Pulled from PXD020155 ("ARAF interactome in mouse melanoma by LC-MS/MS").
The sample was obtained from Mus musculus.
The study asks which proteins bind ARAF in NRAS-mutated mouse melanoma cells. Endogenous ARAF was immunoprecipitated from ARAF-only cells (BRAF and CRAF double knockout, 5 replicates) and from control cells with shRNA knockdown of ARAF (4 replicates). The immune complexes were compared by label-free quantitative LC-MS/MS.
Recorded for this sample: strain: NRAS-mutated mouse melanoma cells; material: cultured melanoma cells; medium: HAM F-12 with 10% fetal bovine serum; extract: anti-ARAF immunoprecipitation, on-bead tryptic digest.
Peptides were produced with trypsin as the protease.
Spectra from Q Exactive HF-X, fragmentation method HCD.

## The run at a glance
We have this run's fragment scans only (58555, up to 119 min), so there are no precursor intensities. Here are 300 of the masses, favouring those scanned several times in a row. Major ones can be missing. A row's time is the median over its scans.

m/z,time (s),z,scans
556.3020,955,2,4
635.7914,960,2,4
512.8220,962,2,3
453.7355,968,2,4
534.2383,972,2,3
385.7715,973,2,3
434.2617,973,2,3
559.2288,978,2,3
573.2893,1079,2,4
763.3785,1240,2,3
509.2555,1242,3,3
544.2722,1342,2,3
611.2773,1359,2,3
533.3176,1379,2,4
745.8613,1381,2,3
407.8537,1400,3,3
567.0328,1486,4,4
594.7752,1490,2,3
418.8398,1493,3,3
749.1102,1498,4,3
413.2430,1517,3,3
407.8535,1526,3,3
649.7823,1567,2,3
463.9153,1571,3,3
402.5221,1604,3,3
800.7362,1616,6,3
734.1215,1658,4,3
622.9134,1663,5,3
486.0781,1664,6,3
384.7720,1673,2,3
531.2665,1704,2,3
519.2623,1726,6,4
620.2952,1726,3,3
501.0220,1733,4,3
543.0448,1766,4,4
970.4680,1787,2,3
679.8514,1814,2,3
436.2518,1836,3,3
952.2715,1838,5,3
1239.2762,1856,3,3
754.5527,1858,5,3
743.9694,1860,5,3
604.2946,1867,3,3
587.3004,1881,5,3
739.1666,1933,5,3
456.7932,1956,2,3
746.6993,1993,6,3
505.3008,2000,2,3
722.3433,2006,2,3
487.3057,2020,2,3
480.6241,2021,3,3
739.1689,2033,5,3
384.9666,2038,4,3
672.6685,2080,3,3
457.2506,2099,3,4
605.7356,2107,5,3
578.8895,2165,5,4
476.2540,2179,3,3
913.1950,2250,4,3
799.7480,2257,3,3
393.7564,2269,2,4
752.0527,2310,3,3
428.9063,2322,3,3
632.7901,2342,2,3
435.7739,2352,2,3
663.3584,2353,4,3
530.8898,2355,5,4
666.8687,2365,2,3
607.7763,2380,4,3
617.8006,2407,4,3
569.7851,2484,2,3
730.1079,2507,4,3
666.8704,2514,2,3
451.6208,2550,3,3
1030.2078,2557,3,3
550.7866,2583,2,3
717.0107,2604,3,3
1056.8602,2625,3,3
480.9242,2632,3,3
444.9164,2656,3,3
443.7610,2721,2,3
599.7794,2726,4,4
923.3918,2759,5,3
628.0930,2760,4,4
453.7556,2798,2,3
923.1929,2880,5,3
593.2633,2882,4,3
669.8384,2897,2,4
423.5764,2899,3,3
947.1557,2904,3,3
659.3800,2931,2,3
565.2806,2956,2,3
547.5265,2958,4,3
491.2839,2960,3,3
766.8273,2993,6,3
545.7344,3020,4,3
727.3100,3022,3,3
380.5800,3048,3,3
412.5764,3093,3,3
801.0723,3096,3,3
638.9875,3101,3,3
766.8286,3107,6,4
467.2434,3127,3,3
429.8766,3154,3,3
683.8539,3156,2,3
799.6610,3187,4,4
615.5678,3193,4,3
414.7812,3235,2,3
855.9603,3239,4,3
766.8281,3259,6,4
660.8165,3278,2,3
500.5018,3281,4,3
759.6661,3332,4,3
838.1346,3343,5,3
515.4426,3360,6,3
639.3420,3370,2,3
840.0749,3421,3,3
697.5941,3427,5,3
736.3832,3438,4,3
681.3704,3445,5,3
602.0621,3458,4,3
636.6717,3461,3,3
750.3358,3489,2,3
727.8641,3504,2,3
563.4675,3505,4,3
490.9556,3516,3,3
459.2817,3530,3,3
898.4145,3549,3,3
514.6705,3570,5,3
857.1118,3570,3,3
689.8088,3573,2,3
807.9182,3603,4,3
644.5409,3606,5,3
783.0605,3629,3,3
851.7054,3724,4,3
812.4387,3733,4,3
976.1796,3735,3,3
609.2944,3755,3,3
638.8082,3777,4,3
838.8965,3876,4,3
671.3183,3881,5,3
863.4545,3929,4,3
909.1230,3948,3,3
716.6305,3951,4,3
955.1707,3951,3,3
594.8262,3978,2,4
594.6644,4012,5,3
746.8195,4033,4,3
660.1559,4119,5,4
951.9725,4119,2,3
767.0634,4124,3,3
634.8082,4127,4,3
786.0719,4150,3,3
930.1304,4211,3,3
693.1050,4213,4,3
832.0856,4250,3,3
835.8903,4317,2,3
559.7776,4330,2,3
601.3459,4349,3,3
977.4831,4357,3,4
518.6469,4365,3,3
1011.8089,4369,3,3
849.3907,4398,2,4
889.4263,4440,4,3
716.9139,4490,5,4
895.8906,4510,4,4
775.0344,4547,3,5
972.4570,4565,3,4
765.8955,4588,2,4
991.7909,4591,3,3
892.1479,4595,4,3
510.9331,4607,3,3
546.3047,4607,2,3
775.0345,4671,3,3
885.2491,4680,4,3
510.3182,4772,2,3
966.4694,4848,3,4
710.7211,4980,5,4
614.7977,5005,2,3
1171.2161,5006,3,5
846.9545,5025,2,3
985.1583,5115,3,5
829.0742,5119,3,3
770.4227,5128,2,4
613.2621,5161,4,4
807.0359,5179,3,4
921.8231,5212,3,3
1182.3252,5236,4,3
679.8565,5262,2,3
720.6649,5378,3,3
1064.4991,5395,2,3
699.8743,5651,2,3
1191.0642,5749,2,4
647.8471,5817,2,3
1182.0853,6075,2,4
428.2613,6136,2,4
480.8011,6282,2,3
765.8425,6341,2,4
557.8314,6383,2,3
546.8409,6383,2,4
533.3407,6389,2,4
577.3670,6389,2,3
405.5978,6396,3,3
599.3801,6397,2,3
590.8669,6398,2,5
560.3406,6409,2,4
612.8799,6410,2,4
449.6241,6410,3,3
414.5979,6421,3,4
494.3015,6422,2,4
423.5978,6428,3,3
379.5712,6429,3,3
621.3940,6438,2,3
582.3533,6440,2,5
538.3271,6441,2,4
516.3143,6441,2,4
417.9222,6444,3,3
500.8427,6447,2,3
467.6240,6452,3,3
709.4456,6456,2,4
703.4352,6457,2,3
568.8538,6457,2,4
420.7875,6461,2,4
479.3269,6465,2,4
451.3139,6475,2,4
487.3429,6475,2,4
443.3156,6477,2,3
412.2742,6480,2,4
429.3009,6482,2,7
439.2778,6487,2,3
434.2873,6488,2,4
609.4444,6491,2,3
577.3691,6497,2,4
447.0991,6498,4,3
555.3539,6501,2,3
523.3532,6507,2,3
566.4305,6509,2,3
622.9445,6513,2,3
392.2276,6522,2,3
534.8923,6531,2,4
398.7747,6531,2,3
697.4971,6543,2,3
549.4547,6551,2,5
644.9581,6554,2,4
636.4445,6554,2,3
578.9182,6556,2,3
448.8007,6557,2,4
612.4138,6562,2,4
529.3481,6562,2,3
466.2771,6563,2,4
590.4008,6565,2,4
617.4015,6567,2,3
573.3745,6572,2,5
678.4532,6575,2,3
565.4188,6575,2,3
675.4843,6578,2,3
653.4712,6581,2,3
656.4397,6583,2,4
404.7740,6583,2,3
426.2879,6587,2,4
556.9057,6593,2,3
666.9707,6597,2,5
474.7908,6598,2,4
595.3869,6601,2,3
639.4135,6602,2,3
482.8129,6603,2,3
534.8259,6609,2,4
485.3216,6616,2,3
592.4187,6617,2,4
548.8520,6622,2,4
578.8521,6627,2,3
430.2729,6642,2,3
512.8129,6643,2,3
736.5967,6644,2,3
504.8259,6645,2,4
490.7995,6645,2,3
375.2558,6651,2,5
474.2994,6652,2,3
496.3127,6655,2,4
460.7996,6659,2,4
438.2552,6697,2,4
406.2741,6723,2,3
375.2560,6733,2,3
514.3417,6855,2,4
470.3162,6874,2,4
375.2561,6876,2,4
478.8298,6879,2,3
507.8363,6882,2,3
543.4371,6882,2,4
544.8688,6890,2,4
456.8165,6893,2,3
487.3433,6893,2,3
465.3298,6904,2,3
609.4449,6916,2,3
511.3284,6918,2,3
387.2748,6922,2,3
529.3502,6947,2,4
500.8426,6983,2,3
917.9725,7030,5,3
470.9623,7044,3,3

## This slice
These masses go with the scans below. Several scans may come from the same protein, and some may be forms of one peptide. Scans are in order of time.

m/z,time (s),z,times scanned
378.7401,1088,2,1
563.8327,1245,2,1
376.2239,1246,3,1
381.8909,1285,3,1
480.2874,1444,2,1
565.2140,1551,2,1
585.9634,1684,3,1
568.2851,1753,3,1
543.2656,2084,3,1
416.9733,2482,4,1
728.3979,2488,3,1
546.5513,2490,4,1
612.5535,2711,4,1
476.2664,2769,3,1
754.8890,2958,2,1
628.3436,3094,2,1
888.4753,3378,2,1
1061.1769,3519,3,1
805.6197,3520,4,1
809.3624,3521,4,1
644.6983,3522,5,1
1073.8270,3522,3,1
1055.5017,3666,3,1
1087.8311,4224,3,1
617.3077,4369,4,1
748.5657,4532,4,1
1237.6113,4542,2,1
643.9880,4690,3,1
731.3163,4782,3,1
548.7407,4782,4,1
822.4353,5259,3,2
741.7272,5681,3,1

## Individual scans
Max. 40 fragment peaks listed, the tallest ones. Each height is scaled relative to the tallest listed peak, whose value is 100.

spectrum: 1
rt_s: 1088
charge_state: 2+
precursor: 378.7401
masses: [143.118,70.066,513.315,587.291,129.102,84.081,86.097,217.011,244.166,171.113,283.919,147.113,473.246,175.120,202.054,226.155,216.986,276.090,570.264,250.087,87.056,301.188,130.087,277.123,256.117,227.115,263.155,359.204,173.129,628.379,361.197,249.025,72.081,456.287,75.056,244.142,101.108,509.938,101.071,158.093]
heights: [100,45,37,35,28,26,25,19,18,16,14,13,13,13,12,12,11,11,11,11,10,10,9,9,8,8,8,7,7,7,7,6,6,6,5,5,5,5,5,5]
Likeliest peptide: SRVLGPK
Probability correct: 0.95
Explained peaks: Imm-P 70.07; Imm-V 72.08; Imm-K-NH3 84.08; Imm-L/I 86.10; Imm-K 101.11; y(1)-H2O 129.10; y(1)-NH3 130.09; y(1) 147.11; y(2)-H2O 226.16; b(2)-NH3 227.12; b(2) 244.14; y(2) 244.17; y(3) 301.19; b(5) 513.32

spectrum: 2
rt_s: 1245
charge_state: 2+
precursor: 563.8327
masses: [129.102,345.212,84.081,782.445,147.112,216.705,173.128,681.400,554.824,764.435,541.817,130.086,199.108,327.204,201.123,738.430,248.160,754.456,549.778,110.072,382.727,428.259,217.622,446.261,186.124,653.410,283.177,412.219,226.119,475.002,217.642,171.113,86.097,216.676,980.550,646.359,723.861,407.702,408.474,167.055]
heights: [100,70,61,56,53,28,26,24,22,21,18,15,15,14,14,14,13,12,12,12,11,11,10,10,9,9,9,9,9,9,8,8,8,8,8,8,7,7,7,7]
Likeliest peptide: TVARGPVTPTK
Probability correct: 0.99
Explained peaks: Imm-K-NH3 84.08; y(1)-H2O 129.10; y(1)-NH3 130.09; y(1) 147.11; int VA 171.11; a(2) 173.13; int TP 199.11; b(2) 201.12; y(2) 248.16; y(3)-H2O 327.20; y(3) 345.21; b(8)-H2O(2+) 382.73; b(4) 428.26; y(4) 446.26; prec-H2O(2+) 554.82; a(7) 653.41; b(7) 681.40; a(8) 754.46; b(8)-H2O 764.44; b(8) 782.45; b(10) 980.55

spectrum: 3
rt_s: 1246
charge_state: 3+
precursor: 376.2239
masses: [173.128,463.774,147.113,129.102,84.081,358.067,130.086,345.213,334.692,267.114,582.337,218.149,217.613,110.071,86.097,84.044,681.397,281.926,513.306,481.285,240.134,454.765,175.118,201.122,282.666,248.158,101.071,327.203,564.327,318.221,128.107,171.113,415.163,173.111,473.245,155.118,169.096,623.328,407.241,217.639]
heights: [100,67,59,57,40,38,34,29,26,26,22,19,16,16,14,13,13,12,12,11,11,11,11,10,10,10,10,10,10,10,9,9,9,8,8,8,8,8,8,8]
The same neutral mass as scan 2, at another charge and at about the same time. Shared peaks include that scan's b(2), b(7), y(1), y(2) and y(3).
Likeliest peptide: TVARGPVTPTK
Probability correct: 0.99
Explained peaks: Imm-K-NH3 84.08; y(1)-H2O 129.10; y(1)-NH3 130.09; y(1) 147.11; int VA 171.11; y(3)(2+) 173.11; a(2) 173.13; b(2) 201.12; y(2) 248.16; b(6)-H2O(2+) 282.67; y(3)-H2O 327.20; y(3) 345.21; y(9)-H2O(2+) 454.77; y(9)(2+) 463.77; y(10)(2+) 513.31; b(6)-H2O 564.33; b(6) 582.34; b(7) 681.40

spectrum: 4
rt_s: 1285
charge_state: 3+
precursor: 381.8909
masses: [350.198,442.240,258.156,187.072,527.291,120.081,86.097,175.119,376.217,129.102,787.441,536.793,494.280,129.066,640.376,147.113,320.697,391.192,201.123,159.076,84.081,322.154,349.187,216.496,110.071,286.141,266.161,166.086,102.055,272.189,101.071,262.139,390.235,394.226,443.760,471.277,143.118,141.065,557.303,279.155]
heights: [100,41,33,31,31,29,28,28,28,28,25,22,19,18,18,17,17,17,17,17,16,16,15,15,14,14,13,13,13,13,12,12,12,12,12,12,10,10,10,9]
Likeliest peptide: RVLRDISER
Probability correct: 0.98
Explained peaks: Imm-L/I 86.10; Imm-E 102.06; b(2)-NH3(2+) 120.08; y(1) 175.12; b(5)(2+) 320.70; prec-NH3(3+) 376.22; y(3) 391.19; y(8)(2+) 494.28

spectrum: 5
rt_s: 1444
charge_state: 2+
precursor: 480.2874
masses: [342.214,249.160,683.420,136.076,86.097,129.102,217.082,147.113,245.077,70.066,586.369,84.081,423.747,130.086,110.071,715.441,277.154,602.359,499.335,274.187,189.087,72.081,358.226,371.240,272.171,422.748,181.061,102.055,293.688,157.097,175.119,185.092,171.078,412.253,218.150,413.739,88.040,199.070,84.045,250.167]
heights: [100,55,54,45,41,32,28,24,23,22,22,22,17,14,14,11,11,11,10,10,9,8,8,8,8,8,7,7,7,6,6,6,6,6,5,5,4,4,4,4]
Likeliest peptide: IYPSKVPR
Probability correct: 0.99
Explained peaks: Imm-P 70.07; Imm-V 72.08; Imm-K-NH3 84.08; Imm-L/I 86.10; Imm-Y 136.08; int PS-CO 157.10; y(1) 175.12; int PS 185.09; a(2) 249.16; y(2) 272.17; b(2) 277.15; y(5)(2+) 293.69; y(6)(2+) 342.21; y(3) 371.24; int PSKV 412.25; y(7)(2+) 423.75; y(4) 499.34; y(5) 586.37; y(6) 683.42

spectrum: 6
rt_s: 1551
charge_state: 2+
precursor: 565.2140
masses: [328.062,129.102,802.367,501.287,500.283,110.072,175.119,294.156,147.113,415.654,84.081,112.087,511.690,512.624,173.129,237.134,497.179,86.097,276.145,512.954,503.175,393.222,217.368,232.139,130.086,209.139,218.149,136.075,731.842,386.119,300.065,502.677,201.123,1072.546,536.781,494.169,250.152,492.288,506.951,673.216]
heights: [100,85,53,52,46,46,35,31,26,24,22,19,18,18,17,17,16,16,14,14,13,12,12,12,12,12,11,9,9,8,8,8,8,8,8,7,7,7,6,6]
Likeliest peptide: no reliable match

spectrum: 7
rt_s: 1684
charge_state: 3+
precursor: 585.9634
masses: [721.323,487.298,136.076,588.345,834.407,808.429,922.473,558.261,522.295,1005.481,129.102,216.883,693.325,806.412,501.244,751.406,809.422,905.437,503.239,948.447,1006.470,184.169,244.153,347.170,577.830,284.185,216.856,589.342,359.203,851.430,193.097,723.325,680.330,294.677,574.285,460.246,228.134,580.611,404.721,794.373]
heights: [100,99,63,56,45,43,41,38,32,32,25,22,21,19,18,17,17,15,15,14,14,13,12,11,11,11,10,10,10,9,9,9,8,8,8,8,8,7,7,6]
Likeliest peptide: RQTN[Deamidated]GYLNGYTPSRK
Probability correct: 0.90
Could also be: RQ[Deamidated]TNGYLNGYTPSRK (0.05)
Positional isomers that this scan does not fully resolve.
Explained peaks (best match): y(1)-H2O 129.10; Imm-Y 136.08; int LN 228.13; y(4)(2+) 244.15; y(5)(2+) 294.68; y(7)(2+) 404.72; y(4) 487.30; b(4) 501.24; b(9)(2+) 503.24; b(5) 558.26; y(5) 588.35; b(6) 721.32; y(6) 751.41; a(7) 806.41; y(7) 808.43; b(7) 834.41; y(8)-NH3 905.44; y(8) 922.47; b(8) 948.45; b(9) 1005.48

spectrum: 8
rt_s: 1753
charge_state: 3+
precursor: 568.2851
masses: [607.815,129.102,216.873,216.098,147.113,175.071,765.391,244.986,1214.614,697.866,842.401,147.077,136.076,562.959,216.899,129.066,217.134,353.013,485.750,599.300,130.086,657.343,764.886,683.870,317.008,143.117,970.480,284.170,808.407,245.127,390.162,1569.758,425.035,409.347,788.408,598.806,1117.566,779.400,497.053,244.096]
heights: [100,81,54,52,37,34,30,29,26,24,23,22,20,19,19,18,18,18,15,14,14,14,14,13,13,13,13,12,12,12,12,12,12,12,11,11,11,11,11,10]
Likeliest peptide: SSSQVPFKDNDTLHK
Probability correct: 0.99
Explained peaks: y(1)-H2O 129.10; y(1)-NH3 130.09; a(2) 147.08; y(1) 147.11; b(2) 175.07; int SQ 216.10; int PF-CO 217.13; b(3)-H2O 244.10; int PF 245.13; y(2) 284.17; b(4) 390.16; y(8)(2+) 485.75; y(10)-H2O(2+) 598.81; y(10)-NH3(2+) 599.30; y(10)(2+) 607.82; y(11)(2+) 657.34; y(13)(2+) 764.89; y(14)(2+) 808.41; y(7) 842.40; y(8) 970.48; y(9) 1117.57; y(10) 1214.61

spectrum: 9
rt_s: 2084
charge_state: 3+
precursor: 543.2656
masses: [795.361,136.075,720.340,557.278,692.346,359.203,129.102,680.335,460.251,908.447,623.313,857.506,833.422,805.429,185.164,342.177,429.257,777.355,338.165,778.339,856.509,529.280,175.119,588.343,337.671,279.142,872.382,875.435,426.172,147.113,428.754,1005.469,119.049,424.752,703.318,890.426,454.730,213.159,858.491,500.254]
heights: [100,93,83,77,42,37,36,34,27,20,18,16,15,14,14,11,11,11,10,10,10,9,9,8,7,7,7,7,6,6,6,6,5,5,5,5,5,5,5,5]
Against scan 7, the neutral mass is about 128.09 Da lighter. Shared peaks include scan 7's b(9). Shifted by that mass: that scan's y(4) to 359.20 (y(3) here), y(5) to 460.25 (y(4) here), y(6) to 623.31 (y(5) here), y(7) to 680.34 (y(6) here).
Likeliest peptide: RQTNGYLN[Deamidated]GYTPSR
Probability correct: 0.99
Explained peaks: Imm-Y 136.08; y(1) 175.12; b(5)(2+) 279.14; y(3)-NH3 342.18; y(3) 359.20; y(8)(2+) 454.73; y(4) 460.25; b(4) 500.25; a(5) 529.28; b(5) 557.28; y(5) 623.31; y(6) 680.34; a(6) 692.35; b(6)-NH3 703.32; b(6) 720.34; y(7)-H2O 777.36; y(7)-NH3 778.34; y(7) 795.36; a(7) 805.43; b(7) 833.42; y(8)-H2O 890.43; y(8) 908.45; b(9) 1005.47

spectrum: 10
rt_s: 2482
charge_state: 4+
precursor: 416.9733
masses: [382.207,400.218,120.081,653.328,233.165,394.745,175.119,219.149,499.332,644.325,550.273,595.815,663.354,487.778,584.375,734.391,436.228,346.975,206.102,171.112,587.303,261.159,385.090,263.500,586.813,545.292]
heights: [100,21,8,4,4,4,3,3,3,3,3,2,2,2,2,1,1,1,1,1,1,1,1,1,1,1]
Likeliest peptide: LFVDTDADTRLSRR
Probability correct: 0.99
Explained peaks: Imm-F 120.08; y(1) 175.12; a(2) 233.17; b(2) 261.16; y(6)(3+) 263.50; y(6)(2+) 394.75; y(8)(2+) 487.78; y(9)(2+) 545.29; y(10)-H2O(2+) 586.81; y(10)-NH3(2+) 587.30; y(10)(2+) 595.82; y(11)-H2O(2+) 644.33; y(11)(2+) 653.33

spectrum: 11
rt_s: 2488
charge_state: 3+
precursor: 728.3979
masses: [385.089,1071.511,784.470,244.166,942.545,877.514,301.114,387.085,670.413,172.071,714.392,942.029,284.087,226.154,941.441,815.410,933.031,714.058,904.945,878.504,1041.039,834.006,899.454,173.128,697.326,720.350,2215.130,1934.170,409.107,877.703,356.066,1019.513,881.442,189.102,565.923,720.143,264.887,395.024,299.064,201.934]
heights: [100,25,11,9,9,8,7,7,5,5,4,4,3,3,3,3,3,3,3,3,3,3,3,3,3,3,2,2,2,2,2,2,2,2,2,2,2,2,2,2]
Likeliest peptide: NGEESVIDNPYLRPVKKPK
Probability correct: 0.90
Explained peaks: b(2) 172.07; y(2)-H2O 226.15; y(2) 244.17; b(3)-NH3 284.09; b(3) 301.11; y(11)(2+) 670.41; y(13)(2+) 784.47; y(14)(2+) 834.01; y(15)(2+) 877.51; y(16)-H2O(2+) 933.03; y(16)(2+) 942.03

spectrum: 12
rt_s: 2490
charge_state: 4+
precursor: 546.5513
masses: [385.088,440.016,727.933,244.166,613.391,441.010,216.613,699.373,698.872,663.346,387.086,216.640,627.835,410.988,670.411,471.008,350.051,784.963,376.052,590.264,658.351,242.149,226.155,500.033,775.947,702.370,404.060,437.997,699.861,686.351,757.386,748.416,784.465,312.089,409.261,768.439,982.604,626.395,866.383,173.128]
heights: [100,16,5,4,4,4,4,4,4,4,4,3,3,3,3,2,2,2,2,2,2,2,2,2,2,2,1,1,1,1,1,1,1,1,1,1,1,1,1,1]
Same neutral mass as scan 11, in a different charge state and at about the same time. Shared peaks include that scan's y(2), y(11)(2+) and y(13)(2+).
Likeliest peptide: NGEESVIDNPYLRPVKKPK
Probability correct: 0.90
Explained peaks: y(2)-H2O 226.16; y(2) 244.17; y(10)(3+) 409.26; y(10)(2+) 613.39; y(11)(2+) 670.41; y(12)(2+) 727.93; y(13)-NH3(2+) 775.95; y(13)(2+) 784.47; y(13)(2+) iso1 784.96

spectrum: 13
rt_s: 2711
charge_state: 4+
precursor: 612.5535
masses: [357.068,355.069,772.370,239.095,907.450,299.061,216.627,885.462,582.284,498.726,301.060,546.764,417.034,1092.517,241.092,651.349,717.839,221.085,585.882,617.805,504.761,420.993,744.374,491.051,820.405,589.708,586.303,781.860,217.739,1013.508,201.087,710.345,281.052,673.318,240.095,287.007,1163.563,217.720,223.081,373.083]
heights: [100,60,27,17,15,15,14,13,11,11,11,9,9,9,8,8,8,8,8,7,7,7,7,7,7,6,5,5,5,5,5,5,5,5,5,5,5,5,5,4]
Likeliest peptide: SRTPGSWLQAEAAGQSSDDIKSR
Probability correct: 0.90
Explained peaks: y(10)(2+) 546.76; y(11)(2+) 582.28; b(6) 586.30; y(12)(2+) 617.81; y(13)-H2O(2+) 673.32; y(14)(2+) 717.84; a(7) 744.37; b(7) 772.37; y(15)(2+) 781.86; y(7) 820.41; b(8) 885.46; y(8) 907.45; b(9) 1013.51; y(10) 1092.52; y(11) 1163.56

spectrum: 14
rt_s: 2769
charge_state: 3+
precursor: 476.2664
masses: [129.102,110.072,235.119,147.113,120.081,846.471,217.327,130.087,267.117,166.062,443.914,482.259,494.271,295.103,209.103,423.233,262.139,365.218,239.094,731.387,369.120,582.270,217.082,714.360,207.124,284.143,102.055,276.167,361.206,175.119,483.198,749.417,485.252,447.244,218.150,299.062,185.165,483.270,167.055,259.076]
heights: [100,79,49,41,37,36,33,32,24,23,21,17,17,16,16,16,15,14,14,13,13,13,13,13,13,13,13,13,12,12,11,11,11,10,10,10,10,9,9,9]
Likeliest peptide: PHAFKPGDLVFAK
Probability correct: 0.99
Explained peaks: Imm-H 110.07; Imm-F 120.08; y(1)-H2O 129.10; y(1)-NH3 130.09; y(1) 147.11; a(2) 207.12; int HA 209.10; y(2) 218.15; b(2) 235.12; y(3) 365.22; y(12)(3+) 443.91; b(9)(2+) 482.26; y(7) 749.42; y(8) 846.47

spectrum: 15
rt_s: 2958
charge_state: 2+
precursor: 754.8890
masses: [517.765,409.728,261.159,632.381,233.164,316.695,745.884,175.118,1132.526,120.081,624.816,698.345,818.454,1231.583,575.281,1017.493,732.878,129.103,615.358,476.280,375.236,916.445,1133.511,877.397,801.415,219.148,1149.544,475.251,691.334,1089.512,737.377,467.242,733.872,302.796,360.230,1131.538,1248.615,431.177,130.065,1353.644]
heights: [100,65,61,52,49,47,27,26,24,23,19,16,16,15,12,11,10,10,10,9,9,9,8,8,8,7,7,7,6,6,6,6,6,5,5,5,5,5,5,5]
Compared with scan 10, the neutral mass is about 156.10 Da lighter. The peaks in common include scan 10's b(2) and y(1). Shifted by that mass, divided by the ion's charge: scan 10's y(8)(2+) to 409.73 (y(7)(2+) here), y(9)(2+) to 467.24 (y(8)(2+) here), y(10)(2+) to 517.77 (y(9)(2+) here), y(11)(2+) to 575.28 (y(10)(2+) here).
Likeliest peptide: LFVDTDADTRLSR
Probability correct: 0.99
Explained peaks: Imm-F 120.08; y(1) 175.12; a(2) 233.16; b(2) 261.16; b(3) 360.23; y(3) 375.24; y(7)(2+) 409.73; int VDTD 431.18; y(8)(2+) 467.24; b(4) 475.25; y(9)(2+) 517.77; y(10)(2+) 575.28; y(5)-NH3 615.36; y(11)(2+) 624.82; y(5) 632.38; b(6) 691.33; y(12)(2+) 698.35; prec-H2O(2+) 745.88; y(7)-NH3 801.42; y(7) 818.45; b(8) 877.40; y(8)-NH3 916.45; y(9)-NH3 1017.49; y(10)-H2O 1131.54; y(10)-NH3 1132.53; y(10) 1149.54; y(11)-NH3 1231.58; y(11) 1248.62

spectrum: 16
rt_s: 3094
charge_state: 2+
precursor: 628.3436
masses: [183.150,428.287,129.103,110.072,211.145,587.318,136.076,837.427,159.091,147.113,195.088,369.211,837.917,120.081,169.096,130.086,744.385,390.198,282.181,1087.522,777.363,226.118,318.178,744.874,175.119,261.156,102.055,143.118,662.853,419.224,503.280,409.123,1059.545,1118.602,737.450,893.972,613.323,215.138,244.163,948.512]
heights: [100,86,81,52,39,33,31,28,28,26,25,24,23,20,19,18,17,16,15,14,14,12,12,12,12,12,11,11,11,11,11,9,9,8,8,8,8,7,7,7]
Likeliest peptide: HGLGFQIIGGEK
Probability correct: 0.99
Explained peaks: Imm-E 102.06; Imm-H 110.07; Imm-F 120.08; y(1)-H2O 129.10; y(1)-NH3 130.09; y(1) 147.11; b(2) 195.09; int LGF 318.18; y(4) 390.20; y(5) 503.28; y(9) 948.51; y(11) 1118.60

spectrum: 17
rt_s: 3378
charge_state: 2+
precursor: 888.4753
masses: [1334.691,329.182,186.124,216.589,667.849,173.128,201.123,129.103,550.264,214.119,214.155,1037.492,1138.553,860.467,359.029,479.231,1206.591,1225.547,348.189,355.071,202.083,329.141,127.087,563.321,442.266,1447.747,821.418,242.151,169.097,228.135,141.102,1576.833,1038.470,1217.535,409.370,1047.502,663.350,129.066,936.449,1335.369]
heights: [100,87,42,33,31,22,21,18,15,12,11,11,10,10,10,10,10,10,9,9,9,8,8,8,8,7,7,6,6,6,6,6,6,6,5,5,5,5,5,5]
Likeliest peptide: TVQIPVYDFVSHSRK
Probability correct: 0.90
Explained peaks: y(1)-H2O 129.10; a(2) 173.13; b(2) 201.12; int QI-CO 214.16; int VQ 228.14; int QI 242.15; b(3) 329.18; b(4) 442.27; y(11)(2+) 667.85; y(7) 860.47; y(9) 1138.55; y(11) 1334.69; y(12) 1447.75

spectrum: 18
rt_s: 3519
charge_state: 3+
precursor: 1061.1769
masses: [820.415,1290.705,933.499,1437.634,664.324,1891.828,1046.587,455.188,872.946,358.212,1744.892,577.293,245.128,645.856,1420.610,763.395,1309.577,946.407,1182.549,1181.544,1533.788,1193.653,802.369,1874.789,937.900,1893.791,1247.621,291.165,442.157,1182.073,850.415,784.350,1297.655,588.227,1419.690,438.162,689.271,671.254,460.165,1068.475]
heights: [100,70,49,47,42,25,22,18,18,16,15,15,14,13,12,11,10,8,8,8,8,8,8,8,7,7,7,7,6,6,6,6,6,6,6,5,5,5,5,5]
Likeliest peptide: AGDSEQTLQNHQQPNGGEPFLIGVSGGTASGK
Probability correct: 0.99
Explained peaks: int PF 245.13; y(3) 291.17; int PFL 358.21; b(5)-H2O 442.16; int PNGGE 455.19; b(5) 460.17; y(7) 577.29; b(6) 588.23; y(14)(2+) 645.86; y(8) 664.32; b(7)-H2O 671.25; b(7) 689.27; y(9) 763.40; b(8)-H2O 784.35; y(10) 820.42; y(19)(2+) 872.95; y(11) 933.50; b(18)-NH3(2+) 937.90; b(18)(2+) 946.41; y(12) 1046.59; b(20)(2+) 1068.48; b(22)(2+) 1181.54; y(24)-NH3(2+) 1182.07; y(13) 1193.65; y(14) 1290.71; y(26)(2+) 1297.66; b(12) 1309.58; b(13)-NH3 1420.61; b(13) 1437.63; y(17) 1533.79; y(19) 1744.89; b(18)-NH3 1874.79; b(18) 1891.83

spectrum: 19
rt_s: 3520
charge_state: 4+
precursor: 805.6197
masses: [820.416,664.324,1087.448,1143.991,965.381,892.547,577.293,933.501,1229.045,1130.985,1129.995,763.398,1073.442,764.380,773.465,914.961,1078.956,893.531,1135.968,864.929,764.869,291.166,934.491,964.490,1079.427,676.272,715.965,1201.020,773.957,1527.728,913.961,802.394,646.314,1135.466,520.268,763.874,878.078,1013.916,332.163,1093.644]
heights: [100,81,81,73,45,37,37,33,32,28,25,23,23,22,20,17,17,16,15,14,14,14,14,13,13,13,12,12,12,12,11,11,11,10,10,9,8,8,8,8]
Likeliest peptide: AGDSEQTLQNHQQPNGGEPFLIGVSGGTASGK + a calcium ion in place of two protons (+37.947 Da) (site open)
Probability correct: 0.40
Could also be: another sequence or form (0.60)
Explained peaks: y(3) 291.17; y(6) 520.27; y(7) 577.29; y(8)-H2O 646.31; y(8) 664.32; y(9) 763.40; y(10)-H2O 802.39; y(10) 820.42; y(11) 933.50; b(18)(2+) 965.38; b(19)(2+) 1013.92; b(20)(2+) 1087.45; b(21)-NH3(2+) 1135.47; b(21)-NH3(2+) iso1 1135.97; b(21)(2+) 1143.99; b(23)(2+) 1229.05

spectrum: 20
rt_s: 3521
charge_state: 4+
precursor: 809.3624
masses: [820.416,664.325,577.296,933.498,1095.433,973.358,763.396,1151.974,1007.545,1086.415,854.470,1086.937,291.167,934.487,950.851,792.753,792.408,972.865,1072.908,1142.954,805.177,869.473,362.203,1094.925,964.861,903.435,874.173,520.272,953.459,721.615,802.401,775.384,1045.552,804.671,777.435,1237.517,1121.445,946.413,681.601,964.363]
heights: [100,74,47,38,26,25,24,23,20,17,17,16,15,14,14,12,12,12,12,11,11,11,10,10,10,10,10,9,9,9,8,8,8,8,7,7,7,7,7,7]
Likeliest peptide: AGDSEQTLQNHQQPNGGEPFLIGVSGGTASGK + an iron(III) ion in place of three protons (+52.911 Da) (site open)
Probability correct: 0.40
Could also be: another sequence or form (0.60)
Explained peaks: y(3) 291.17; y(4) 362.20; y(6) 520.27; y(7) 577.30; y(8) 664.33; y(9) 763.40; y(10)-H2O 802.40; y(10) 820.42; y(11) 933.50; b(18)(2+) 972.87; b(20)-NH3(2+) 1086.42; b(20)(2+) 1094.93; b(21)-NH3(2+) 1142.95

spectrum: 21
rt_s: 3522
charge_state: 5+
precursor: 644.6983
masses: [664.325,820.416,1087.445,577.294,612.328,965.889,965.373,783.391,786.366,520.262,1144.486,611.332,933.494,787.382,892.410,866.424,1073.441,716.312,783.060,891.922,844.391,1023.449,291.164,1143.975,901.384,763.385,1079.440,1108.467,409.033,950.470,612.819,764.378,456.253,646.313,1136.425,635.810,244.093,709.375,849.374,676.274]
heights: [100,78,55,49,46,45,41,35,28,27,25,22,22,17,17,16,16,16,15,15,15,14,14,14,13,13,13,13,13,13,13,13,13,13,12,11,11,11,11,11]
Likeliest peptide: AGDSEQTLQNHQQPNGGEPFLIGVSGGTASGK with a calcium ion in place of two protons (+37.947 Da); the site is not settled
Probability correct: 0.40
Could also be: another sequence or form (0.60)
Explained peaks: b(3) 244.09; y(3) 291.16; y(6) 520.26; y(7) 577.29; y(8)-H2O 646.31; y(8) 664.33; y(9) 763.39; y(17)(2+) 786.37; y(10) 820.42; y(25)(3+) 844.39; y(19)(2+) 891.92; y(11) 933.49; b(18)(2+) 965.37; b(20)(2+) 1087.45; b(21)(2+) 1143.98; b(21)(2+) iso1 1144.49

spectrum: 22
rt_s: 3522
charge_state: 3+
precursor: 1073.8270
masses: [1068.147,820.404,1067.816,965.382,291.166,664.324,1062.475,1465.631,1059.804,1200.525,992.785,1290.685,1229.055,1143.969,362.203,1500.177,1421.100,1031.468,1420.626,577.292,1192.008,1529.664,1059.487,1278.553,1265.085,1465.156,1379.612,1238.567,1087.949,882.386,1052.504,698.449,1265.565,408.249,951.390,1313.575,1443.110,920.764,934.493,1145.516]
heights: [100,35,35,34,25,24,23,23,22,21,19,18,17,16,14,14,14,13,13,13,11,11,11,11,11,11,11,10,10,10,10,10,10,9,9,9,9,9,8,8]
Likeliest peptide: AGDSEQTLQNHQQPNGGEPFLIGVSGGTASGK and a calcium ion in place of two protons (+37.947 Da), position not fixed by the fragments
Probability correct: 0.40
Could also be: another sequence or form (0.60)
Explained peaks: y(3) 291.17; y(4) 362.20; y(7) 577.29; y(8) 664.32; y(10) 820.40; b(18)(2+) 965.38; prec-H2O(3+) 1067.82; prec-NH3(3+) 1068.15; b(21)(2+) 1143.97; y(23)(2+) 1145.52; b(22)-NH3(2+) 1192.01; b(22)(2+) 1200.53; b(23)(2+) 1229.06; b(24)(2+) 1278.55; y(14) 1290.69; b(25)-NH3(2+) 1313.58; b(13)-NH3 1420.63; b(28)-NH3(2+) 1421.10; b(29)(2+) 1465.16; b(30)-NH3(2+) 1500.18

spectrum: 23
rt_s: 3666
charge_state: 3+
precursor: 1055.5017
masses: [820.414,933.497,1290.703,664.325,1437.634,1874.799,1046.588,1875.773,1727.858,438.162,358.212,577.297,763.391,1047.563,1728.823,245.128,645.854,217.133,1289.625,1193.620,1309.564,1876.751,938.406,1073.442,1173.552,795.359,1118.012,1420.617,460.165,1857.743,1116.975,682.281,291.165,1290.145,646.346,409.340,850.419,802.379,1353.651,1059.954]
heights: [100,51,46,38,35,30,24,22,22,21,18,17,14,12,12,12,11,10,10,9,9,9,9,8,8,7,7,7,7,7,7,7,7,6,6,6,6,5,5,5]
Likeliest peptide: AGDSEQTLQNHQQPN[Ammonia-loss]GGEPFLIGVSGGTASGK
Probability correct: 0.35
Could also be: another sequence or form (0.65)
Explained peaks: int PF-CO 217.13; int PF 245.13; y(3) 291.17; int PFL 358.21; int PN[Ammonia-loss]GGE 438.16; b(5) 460.17; y(7) 577.30; y(14)(2+) 645.85; y(8) 664.33; y(9) 763.39; y(10) 820.41; y(11) 933.50; y(12) 1046.59; b(20)(2+) 1059.95; y(24)-NH3(2+) 1173.55; y(14) 1290.70; b(12) 1309.56; b(13)-NH3 1420.62; b(13) 1437.63; y(19) 1727.86; b(18)-NH3 1857.74; b(18) 1874.80

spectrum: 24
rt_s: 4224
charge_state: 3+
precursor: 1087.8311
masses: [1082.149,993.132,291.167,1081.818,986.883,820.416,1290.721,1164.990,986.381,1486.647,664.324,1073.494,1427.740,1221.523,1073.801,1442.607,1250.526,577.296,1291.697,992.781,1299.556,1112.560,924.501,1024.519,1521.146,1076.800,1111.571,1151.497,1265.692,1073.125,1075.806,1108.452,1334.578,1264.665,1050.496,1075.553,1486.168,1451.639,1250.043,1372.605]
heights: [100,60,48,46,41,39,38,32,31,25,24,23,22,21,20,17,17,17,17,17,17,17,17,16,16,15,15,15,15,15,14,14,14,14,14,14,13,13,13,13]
Likeliest peptide: AGDS[Phospho]EQTLQNHQQPNGGEPFLIGVSGGTASGK
Probability correct: 0.45
Could also be: AGDSEQT[Phospho]LQNHQQPNGGEPFLIGVSGGTASGK (0.25); another sequence or form (0.30)
Positional isomers that this scan does not fully resolve.
Explained peaks (best match): y(3) 291.17; y(7) 577.30; y(8) 664.32; y(10) 820.42; b(18)(2+) 986.38; b(18)(2+) iso1 986.88; prec-H2O(3+) 1081.82; prec-NH3(3+) 1082.15; b(20)(2+) 1108.45; b(21)(2+) 1164.99; b(22)(2+) 1221.52; b(23)(2+) 1250.04; y(14) 1290.72; b(25)-NH3(2+) 1334.58; b(29)(2+) 1486.17; b(30)-NH3(2+) 1521.15

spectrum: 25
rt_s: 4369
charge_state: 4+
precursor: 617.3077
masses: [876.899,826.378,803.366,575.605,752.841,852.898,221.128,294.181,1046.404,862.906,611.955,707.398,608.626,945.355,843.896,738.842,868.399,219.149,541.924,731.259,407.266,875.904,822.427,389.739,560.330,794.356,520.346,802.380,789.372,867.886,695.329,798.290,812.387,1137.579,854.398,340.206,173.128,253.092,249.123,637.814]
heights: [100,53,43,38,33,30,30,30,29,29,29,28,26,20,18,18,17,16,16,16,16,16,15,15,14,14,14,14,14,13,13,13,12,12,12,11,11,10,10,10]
Likeliest peptide: ALKGQFNFDHPDAFDNELIFK
Probability correct: 0.60
Could also be: another sequence or form (0.40)
Explained peaks: y(2) 294.18; y(3) 407.27; y(4) 520.35; b(15)-NH3(2+) 843.90; y(14)(2+) 854.40

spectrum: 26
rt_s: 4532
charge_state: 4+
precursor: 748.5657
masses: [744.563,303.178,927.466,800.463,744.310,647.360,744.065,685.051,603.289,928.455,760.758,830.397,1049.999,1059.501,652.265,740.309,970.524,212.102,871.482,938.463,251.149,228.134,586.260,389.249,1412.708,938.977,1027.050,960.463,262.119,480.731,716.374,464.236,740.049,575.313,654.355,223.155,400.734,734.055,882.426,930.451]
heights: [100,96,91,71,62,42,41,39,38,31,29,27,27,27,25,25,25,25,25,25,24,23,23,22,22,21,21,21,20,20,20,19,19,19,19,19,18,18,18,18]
Likeliest peptide: no peptide assigned

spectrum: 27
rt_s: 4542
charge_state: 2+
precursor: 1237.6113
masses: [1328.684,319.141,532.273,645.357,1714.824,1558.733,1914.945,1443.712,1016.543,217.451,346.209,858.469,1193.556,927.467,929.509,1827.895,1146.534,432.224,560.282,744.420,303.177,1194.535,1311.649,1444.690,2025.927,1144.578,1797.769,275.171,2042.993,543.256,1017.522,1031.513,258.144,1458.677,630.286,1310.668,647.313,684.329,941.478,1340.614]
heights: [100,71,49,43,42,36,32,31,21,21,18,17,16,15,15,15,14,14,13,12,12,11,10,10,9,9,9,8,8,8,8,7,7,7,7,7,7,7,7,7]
Likeliest peptide: none found

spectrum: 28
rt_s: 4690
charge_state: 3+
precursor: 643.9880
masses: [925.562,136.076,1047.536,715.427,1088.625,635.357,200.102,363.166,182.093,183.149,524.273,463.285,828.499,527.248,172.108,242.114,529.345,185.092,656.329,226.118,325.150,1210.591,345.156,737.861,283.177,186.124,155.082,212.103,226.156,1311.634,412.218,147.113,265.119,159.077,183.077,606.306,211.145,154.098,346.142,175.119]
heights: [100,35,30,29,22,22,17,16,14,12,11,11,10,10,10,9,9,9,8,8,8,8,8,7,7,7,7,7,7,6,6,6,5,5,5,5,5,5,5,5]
Likeliest peptide: [Acetyl]-AAGTLYTYPENWRAFK
Probability correct: 0.90
Explained peaks: Imm-Y 136.08; y(1) 147.11; b(2) 185.09; b(3) 242.11; b(4)-H2O 325.15; y(8)(2+) 524.27; y(15)(3+) 606.31; y(10)(2+) 656.33; y(11)(2+) 737.86; y(8) 1047.54; y(9) 1210.59

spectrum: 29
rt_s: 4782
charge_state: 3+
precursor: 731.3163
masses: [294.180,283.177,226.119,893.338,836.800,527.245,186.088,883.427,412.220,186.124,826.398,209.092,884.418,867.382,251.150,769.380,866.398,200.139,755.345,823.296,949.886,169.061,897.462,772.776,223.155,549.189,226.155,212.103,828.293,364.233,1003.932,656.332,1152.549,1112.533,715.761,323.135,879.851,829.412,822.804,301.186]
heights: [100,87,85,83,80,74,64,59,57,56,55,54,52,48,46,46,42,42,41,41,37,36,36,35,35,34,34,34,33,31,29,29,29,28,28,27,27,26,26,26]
Likeliest peptide: no reliable match

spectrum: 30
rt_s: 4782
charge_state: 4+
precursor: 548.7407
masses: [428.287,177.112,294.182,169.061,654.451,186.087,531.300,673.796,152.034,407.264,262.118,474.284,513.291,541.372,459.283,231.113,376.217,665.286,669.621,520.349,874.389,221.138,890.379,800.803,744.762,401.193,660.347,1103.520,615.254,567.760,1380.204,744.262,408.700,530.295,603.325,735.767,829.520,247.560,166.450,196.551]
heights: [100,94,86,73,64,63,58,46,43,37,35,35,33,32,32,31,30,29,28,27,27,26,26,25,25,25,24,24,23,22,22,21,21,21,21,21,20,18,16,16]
Likeliest peptide: GQFNFDHPDAFDNELIFK and a calcium ion in place of two protons (+37.947 Da), position not fixed by the fragments
Probability correct: 0.40
Could also be: another sequence or form (0.60)
Explained peaks: b(2)-NH3 169.06; b(2) 186.09; y(2) 294.18; y(6)(2+) 401.19; y(3) 407.26; y(4) 520.35; y(9)(2+) 567.76; y(11)-NH3(2+) 665.29; y(16)(3+) 669.62; y(11)(2+) 673.80

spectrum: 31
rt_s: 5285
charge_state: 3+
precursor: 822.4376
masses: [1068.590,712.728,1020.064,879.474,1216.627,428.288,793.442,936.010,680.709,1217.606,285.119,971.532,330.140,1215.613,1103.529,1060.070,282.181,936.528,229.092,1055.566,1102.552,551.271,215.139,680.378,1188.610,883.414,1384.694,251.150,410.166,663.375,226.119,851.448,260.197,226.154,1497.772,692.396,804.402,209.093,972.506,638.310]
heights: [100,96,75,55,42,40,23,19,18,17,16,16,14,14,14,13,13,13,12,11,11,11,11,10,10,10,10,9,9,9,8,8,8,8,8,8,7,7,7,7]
Likeliest peptide: GGNTPPALGDLFAGGFPVLRPAGQR
Probability correct: 0.90
Explained peaks: int PAG 226.12; b(3) 229.09; int PAL 282.18; b(4) 330.14; b(5)-NH3 410.17; y(13)(2+) 663.38; y(15)(2+) 793.44; y(17)(2+) 879.47; y(18)(2+) 936.01; y(19)(2+) 971.53; y(20)(2+) 1020.06; y(21)-NH3(2+) 1060.07; y(21)(2+) 1068.59

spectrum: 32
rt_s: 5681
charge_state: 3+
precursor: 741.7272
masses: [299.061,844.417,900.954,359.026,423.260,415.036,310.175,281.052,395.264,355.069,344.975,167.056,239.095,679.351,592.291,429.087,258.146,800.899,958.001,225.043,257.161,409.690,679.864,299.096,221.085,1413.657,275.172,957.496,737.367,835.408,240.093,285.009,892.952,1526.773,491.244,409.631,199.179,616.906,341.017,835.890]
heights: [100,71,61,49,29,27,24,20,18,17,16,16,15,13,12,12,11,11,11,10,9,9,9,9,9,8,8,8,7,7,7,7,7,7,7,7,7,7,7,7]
Likeliest peptide: [Gln->pyro-Glu]-QVVILSQDSFYRVLTSEQK
Probability correct: 0.90
Explained peaks: y(2)-H2O 257.16; y(2)-NH3 258.15; y(2) 275.17; b(3) 310.18; a(4) 395.26; b(4) 423.26; y(4) 491.24; y(5) 592.29; y(11)(2+) 679.35; y(13)(2+) 800.90; y(14)-H2O(2+) 835.41; y(14)-NH3(2+) 835.89; y(14)(2+) 844.42; y(15)(2+) 900.95; y(16)(2+) 957.50; y(16)(2+) iso1 958.00

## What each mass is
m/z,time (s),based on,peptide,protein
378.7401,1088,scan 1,SRVLGPK,Hdgfl2
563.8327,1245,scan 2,TVARGPVTPTK,Mafk
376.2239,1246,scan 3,TVARGPVTPTK,Mafk
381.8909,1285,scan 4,RVLRDISER,Uck2
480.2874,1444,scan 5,IYPSKVPR,Wipf3
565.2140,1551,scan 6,unknown,-
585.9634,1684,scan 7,RQTN[Deamidated]GYLNGYTPSRK (site uncertain),Uck2
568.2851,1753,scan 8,SSSQVPFKDNDTLHK,Ptpn13
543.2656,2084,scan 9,RQTNGYLN[Deamidated]GYTPSR,Uck2
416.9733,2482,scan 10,LFVDTDADTRLSRR,Uck2
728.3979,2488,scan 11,NGEESVIDNPYLRPVKKPK,Taf8
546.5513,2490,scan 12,NGEESVIDNPYLRPVKKPK,Taf8
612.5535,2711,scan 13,SRTPGSWLQAEAAGQSSDDIKSR,Wipf3
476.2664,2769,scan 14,PHAFKPGDLVFAK,Hdgfl2
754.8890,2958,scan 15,LFVDTDADTRLSR,Uck2
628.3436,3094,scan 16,HGLGFQIIGGEK,Ptpn13
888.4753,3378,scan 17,TVQIPVYDFVSHSRK,Uck2
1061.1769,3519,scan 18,AGDSEQTLQNHQQPNGGEPFLIGVSGGTASGK,Uck2
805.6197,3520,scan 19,"AGDSEQTLQNHQQPNGGEPFLIGVSGGTASGK, carrying a calcium ion in place of two protons (+37.947 Da) at an undetermined site (only a guess)","Uck2, if the peptide is right"
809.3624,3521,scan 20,AGDSEQTLQNHQQPNGGEPFLIGVSGGTASGK with an iron(III) ion in place of three protons (+52.911 Da) (unlocalised) (only a guess),"Uck2, if the peptide is right"
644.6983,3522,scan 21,AGDSEQTLQNHQQPNGGEPFLIGVSGGTASGK with a calcium ion in place of two protons (+37.947 Da) (unlocalised) (only a guess),"Uck2, if the peptide is right"
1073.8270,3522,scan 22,"AGDSEQTLQNHQQPNGGEPFLIGVSGGTASGK and a calcium ion in place of two protons (+37.947 Da), position not fixed by the fragments (only a guess)","Uck2, if the peptide is right"
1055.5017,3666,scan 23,AGDSEQTLQNHQQPN[Ammonia-loss]GGEPFLIGVSGGTASGK (only a guess),"Uck2, if the peptide is right"
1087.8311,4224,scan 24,AGDS[Phospho]EQTLQNHQQPNGGEPFLIGVSGGTASGK (only a guess),"Uck2, if the peptide is right"
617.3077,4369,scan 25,ALKGQFNFDHPDAFDNELIFK (uncertain),"Uck2, if the peptide is right"
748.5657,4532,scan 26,unknown,-
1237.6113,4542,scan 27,unknown,-
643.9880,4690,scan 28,[Acetyl]-AAGTLYTYPENWRAFK,Eef1g
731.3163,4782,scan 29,unknown,-
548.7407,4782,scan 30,GQFNFDHPDAFDNELIFK with a calcium ion in place of two protons (+37.947 Da); the site is not settled (only a guess),"Uck2, if the peptide is right"
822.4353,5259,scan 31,GGNTPPALGDLFAGGFPVLRPAGQR,Wipf3
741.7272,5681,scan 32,[Gln->pyro-Glu]-QVVILSQDSFYRVLTSEQK,Uck2

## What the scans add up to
- Scans 1 and 14: 2 peptides of Hepatoma-derived growth factor-related protein 2 (Hdgfl2, Q3UMU9). These scans cover residues 2-14 and 544-550 of its 669 residues.
- Scans 4, 7, 9, 10, 15, 17, 18 and 32: 8 peptides of Uridine-cytidine kinase 2 (Uck2, Q99PM9). These scans cover residues 2-33, 55-73, 106-120, 153-174 and 236-250 of its 261 residues. Scans 19, 20, 21, 22, 23, 24, 25 and 30 may belong here too.
- Scans 5, 13 and 31: 3 peptides of WAS/WASL-interacting protein family member 3 (Wipf3, P0C7L0). These scans cover residues 103-127 and 443-473 of its 485 residues.
- Scans 8 and 16: 2 peptides of Tyrosine-protein phosphatase non-receptor type 13 (Ptpn13, Q64512). These scans cover residues 1056-1070 and 1093-1104 of its 2453 residues.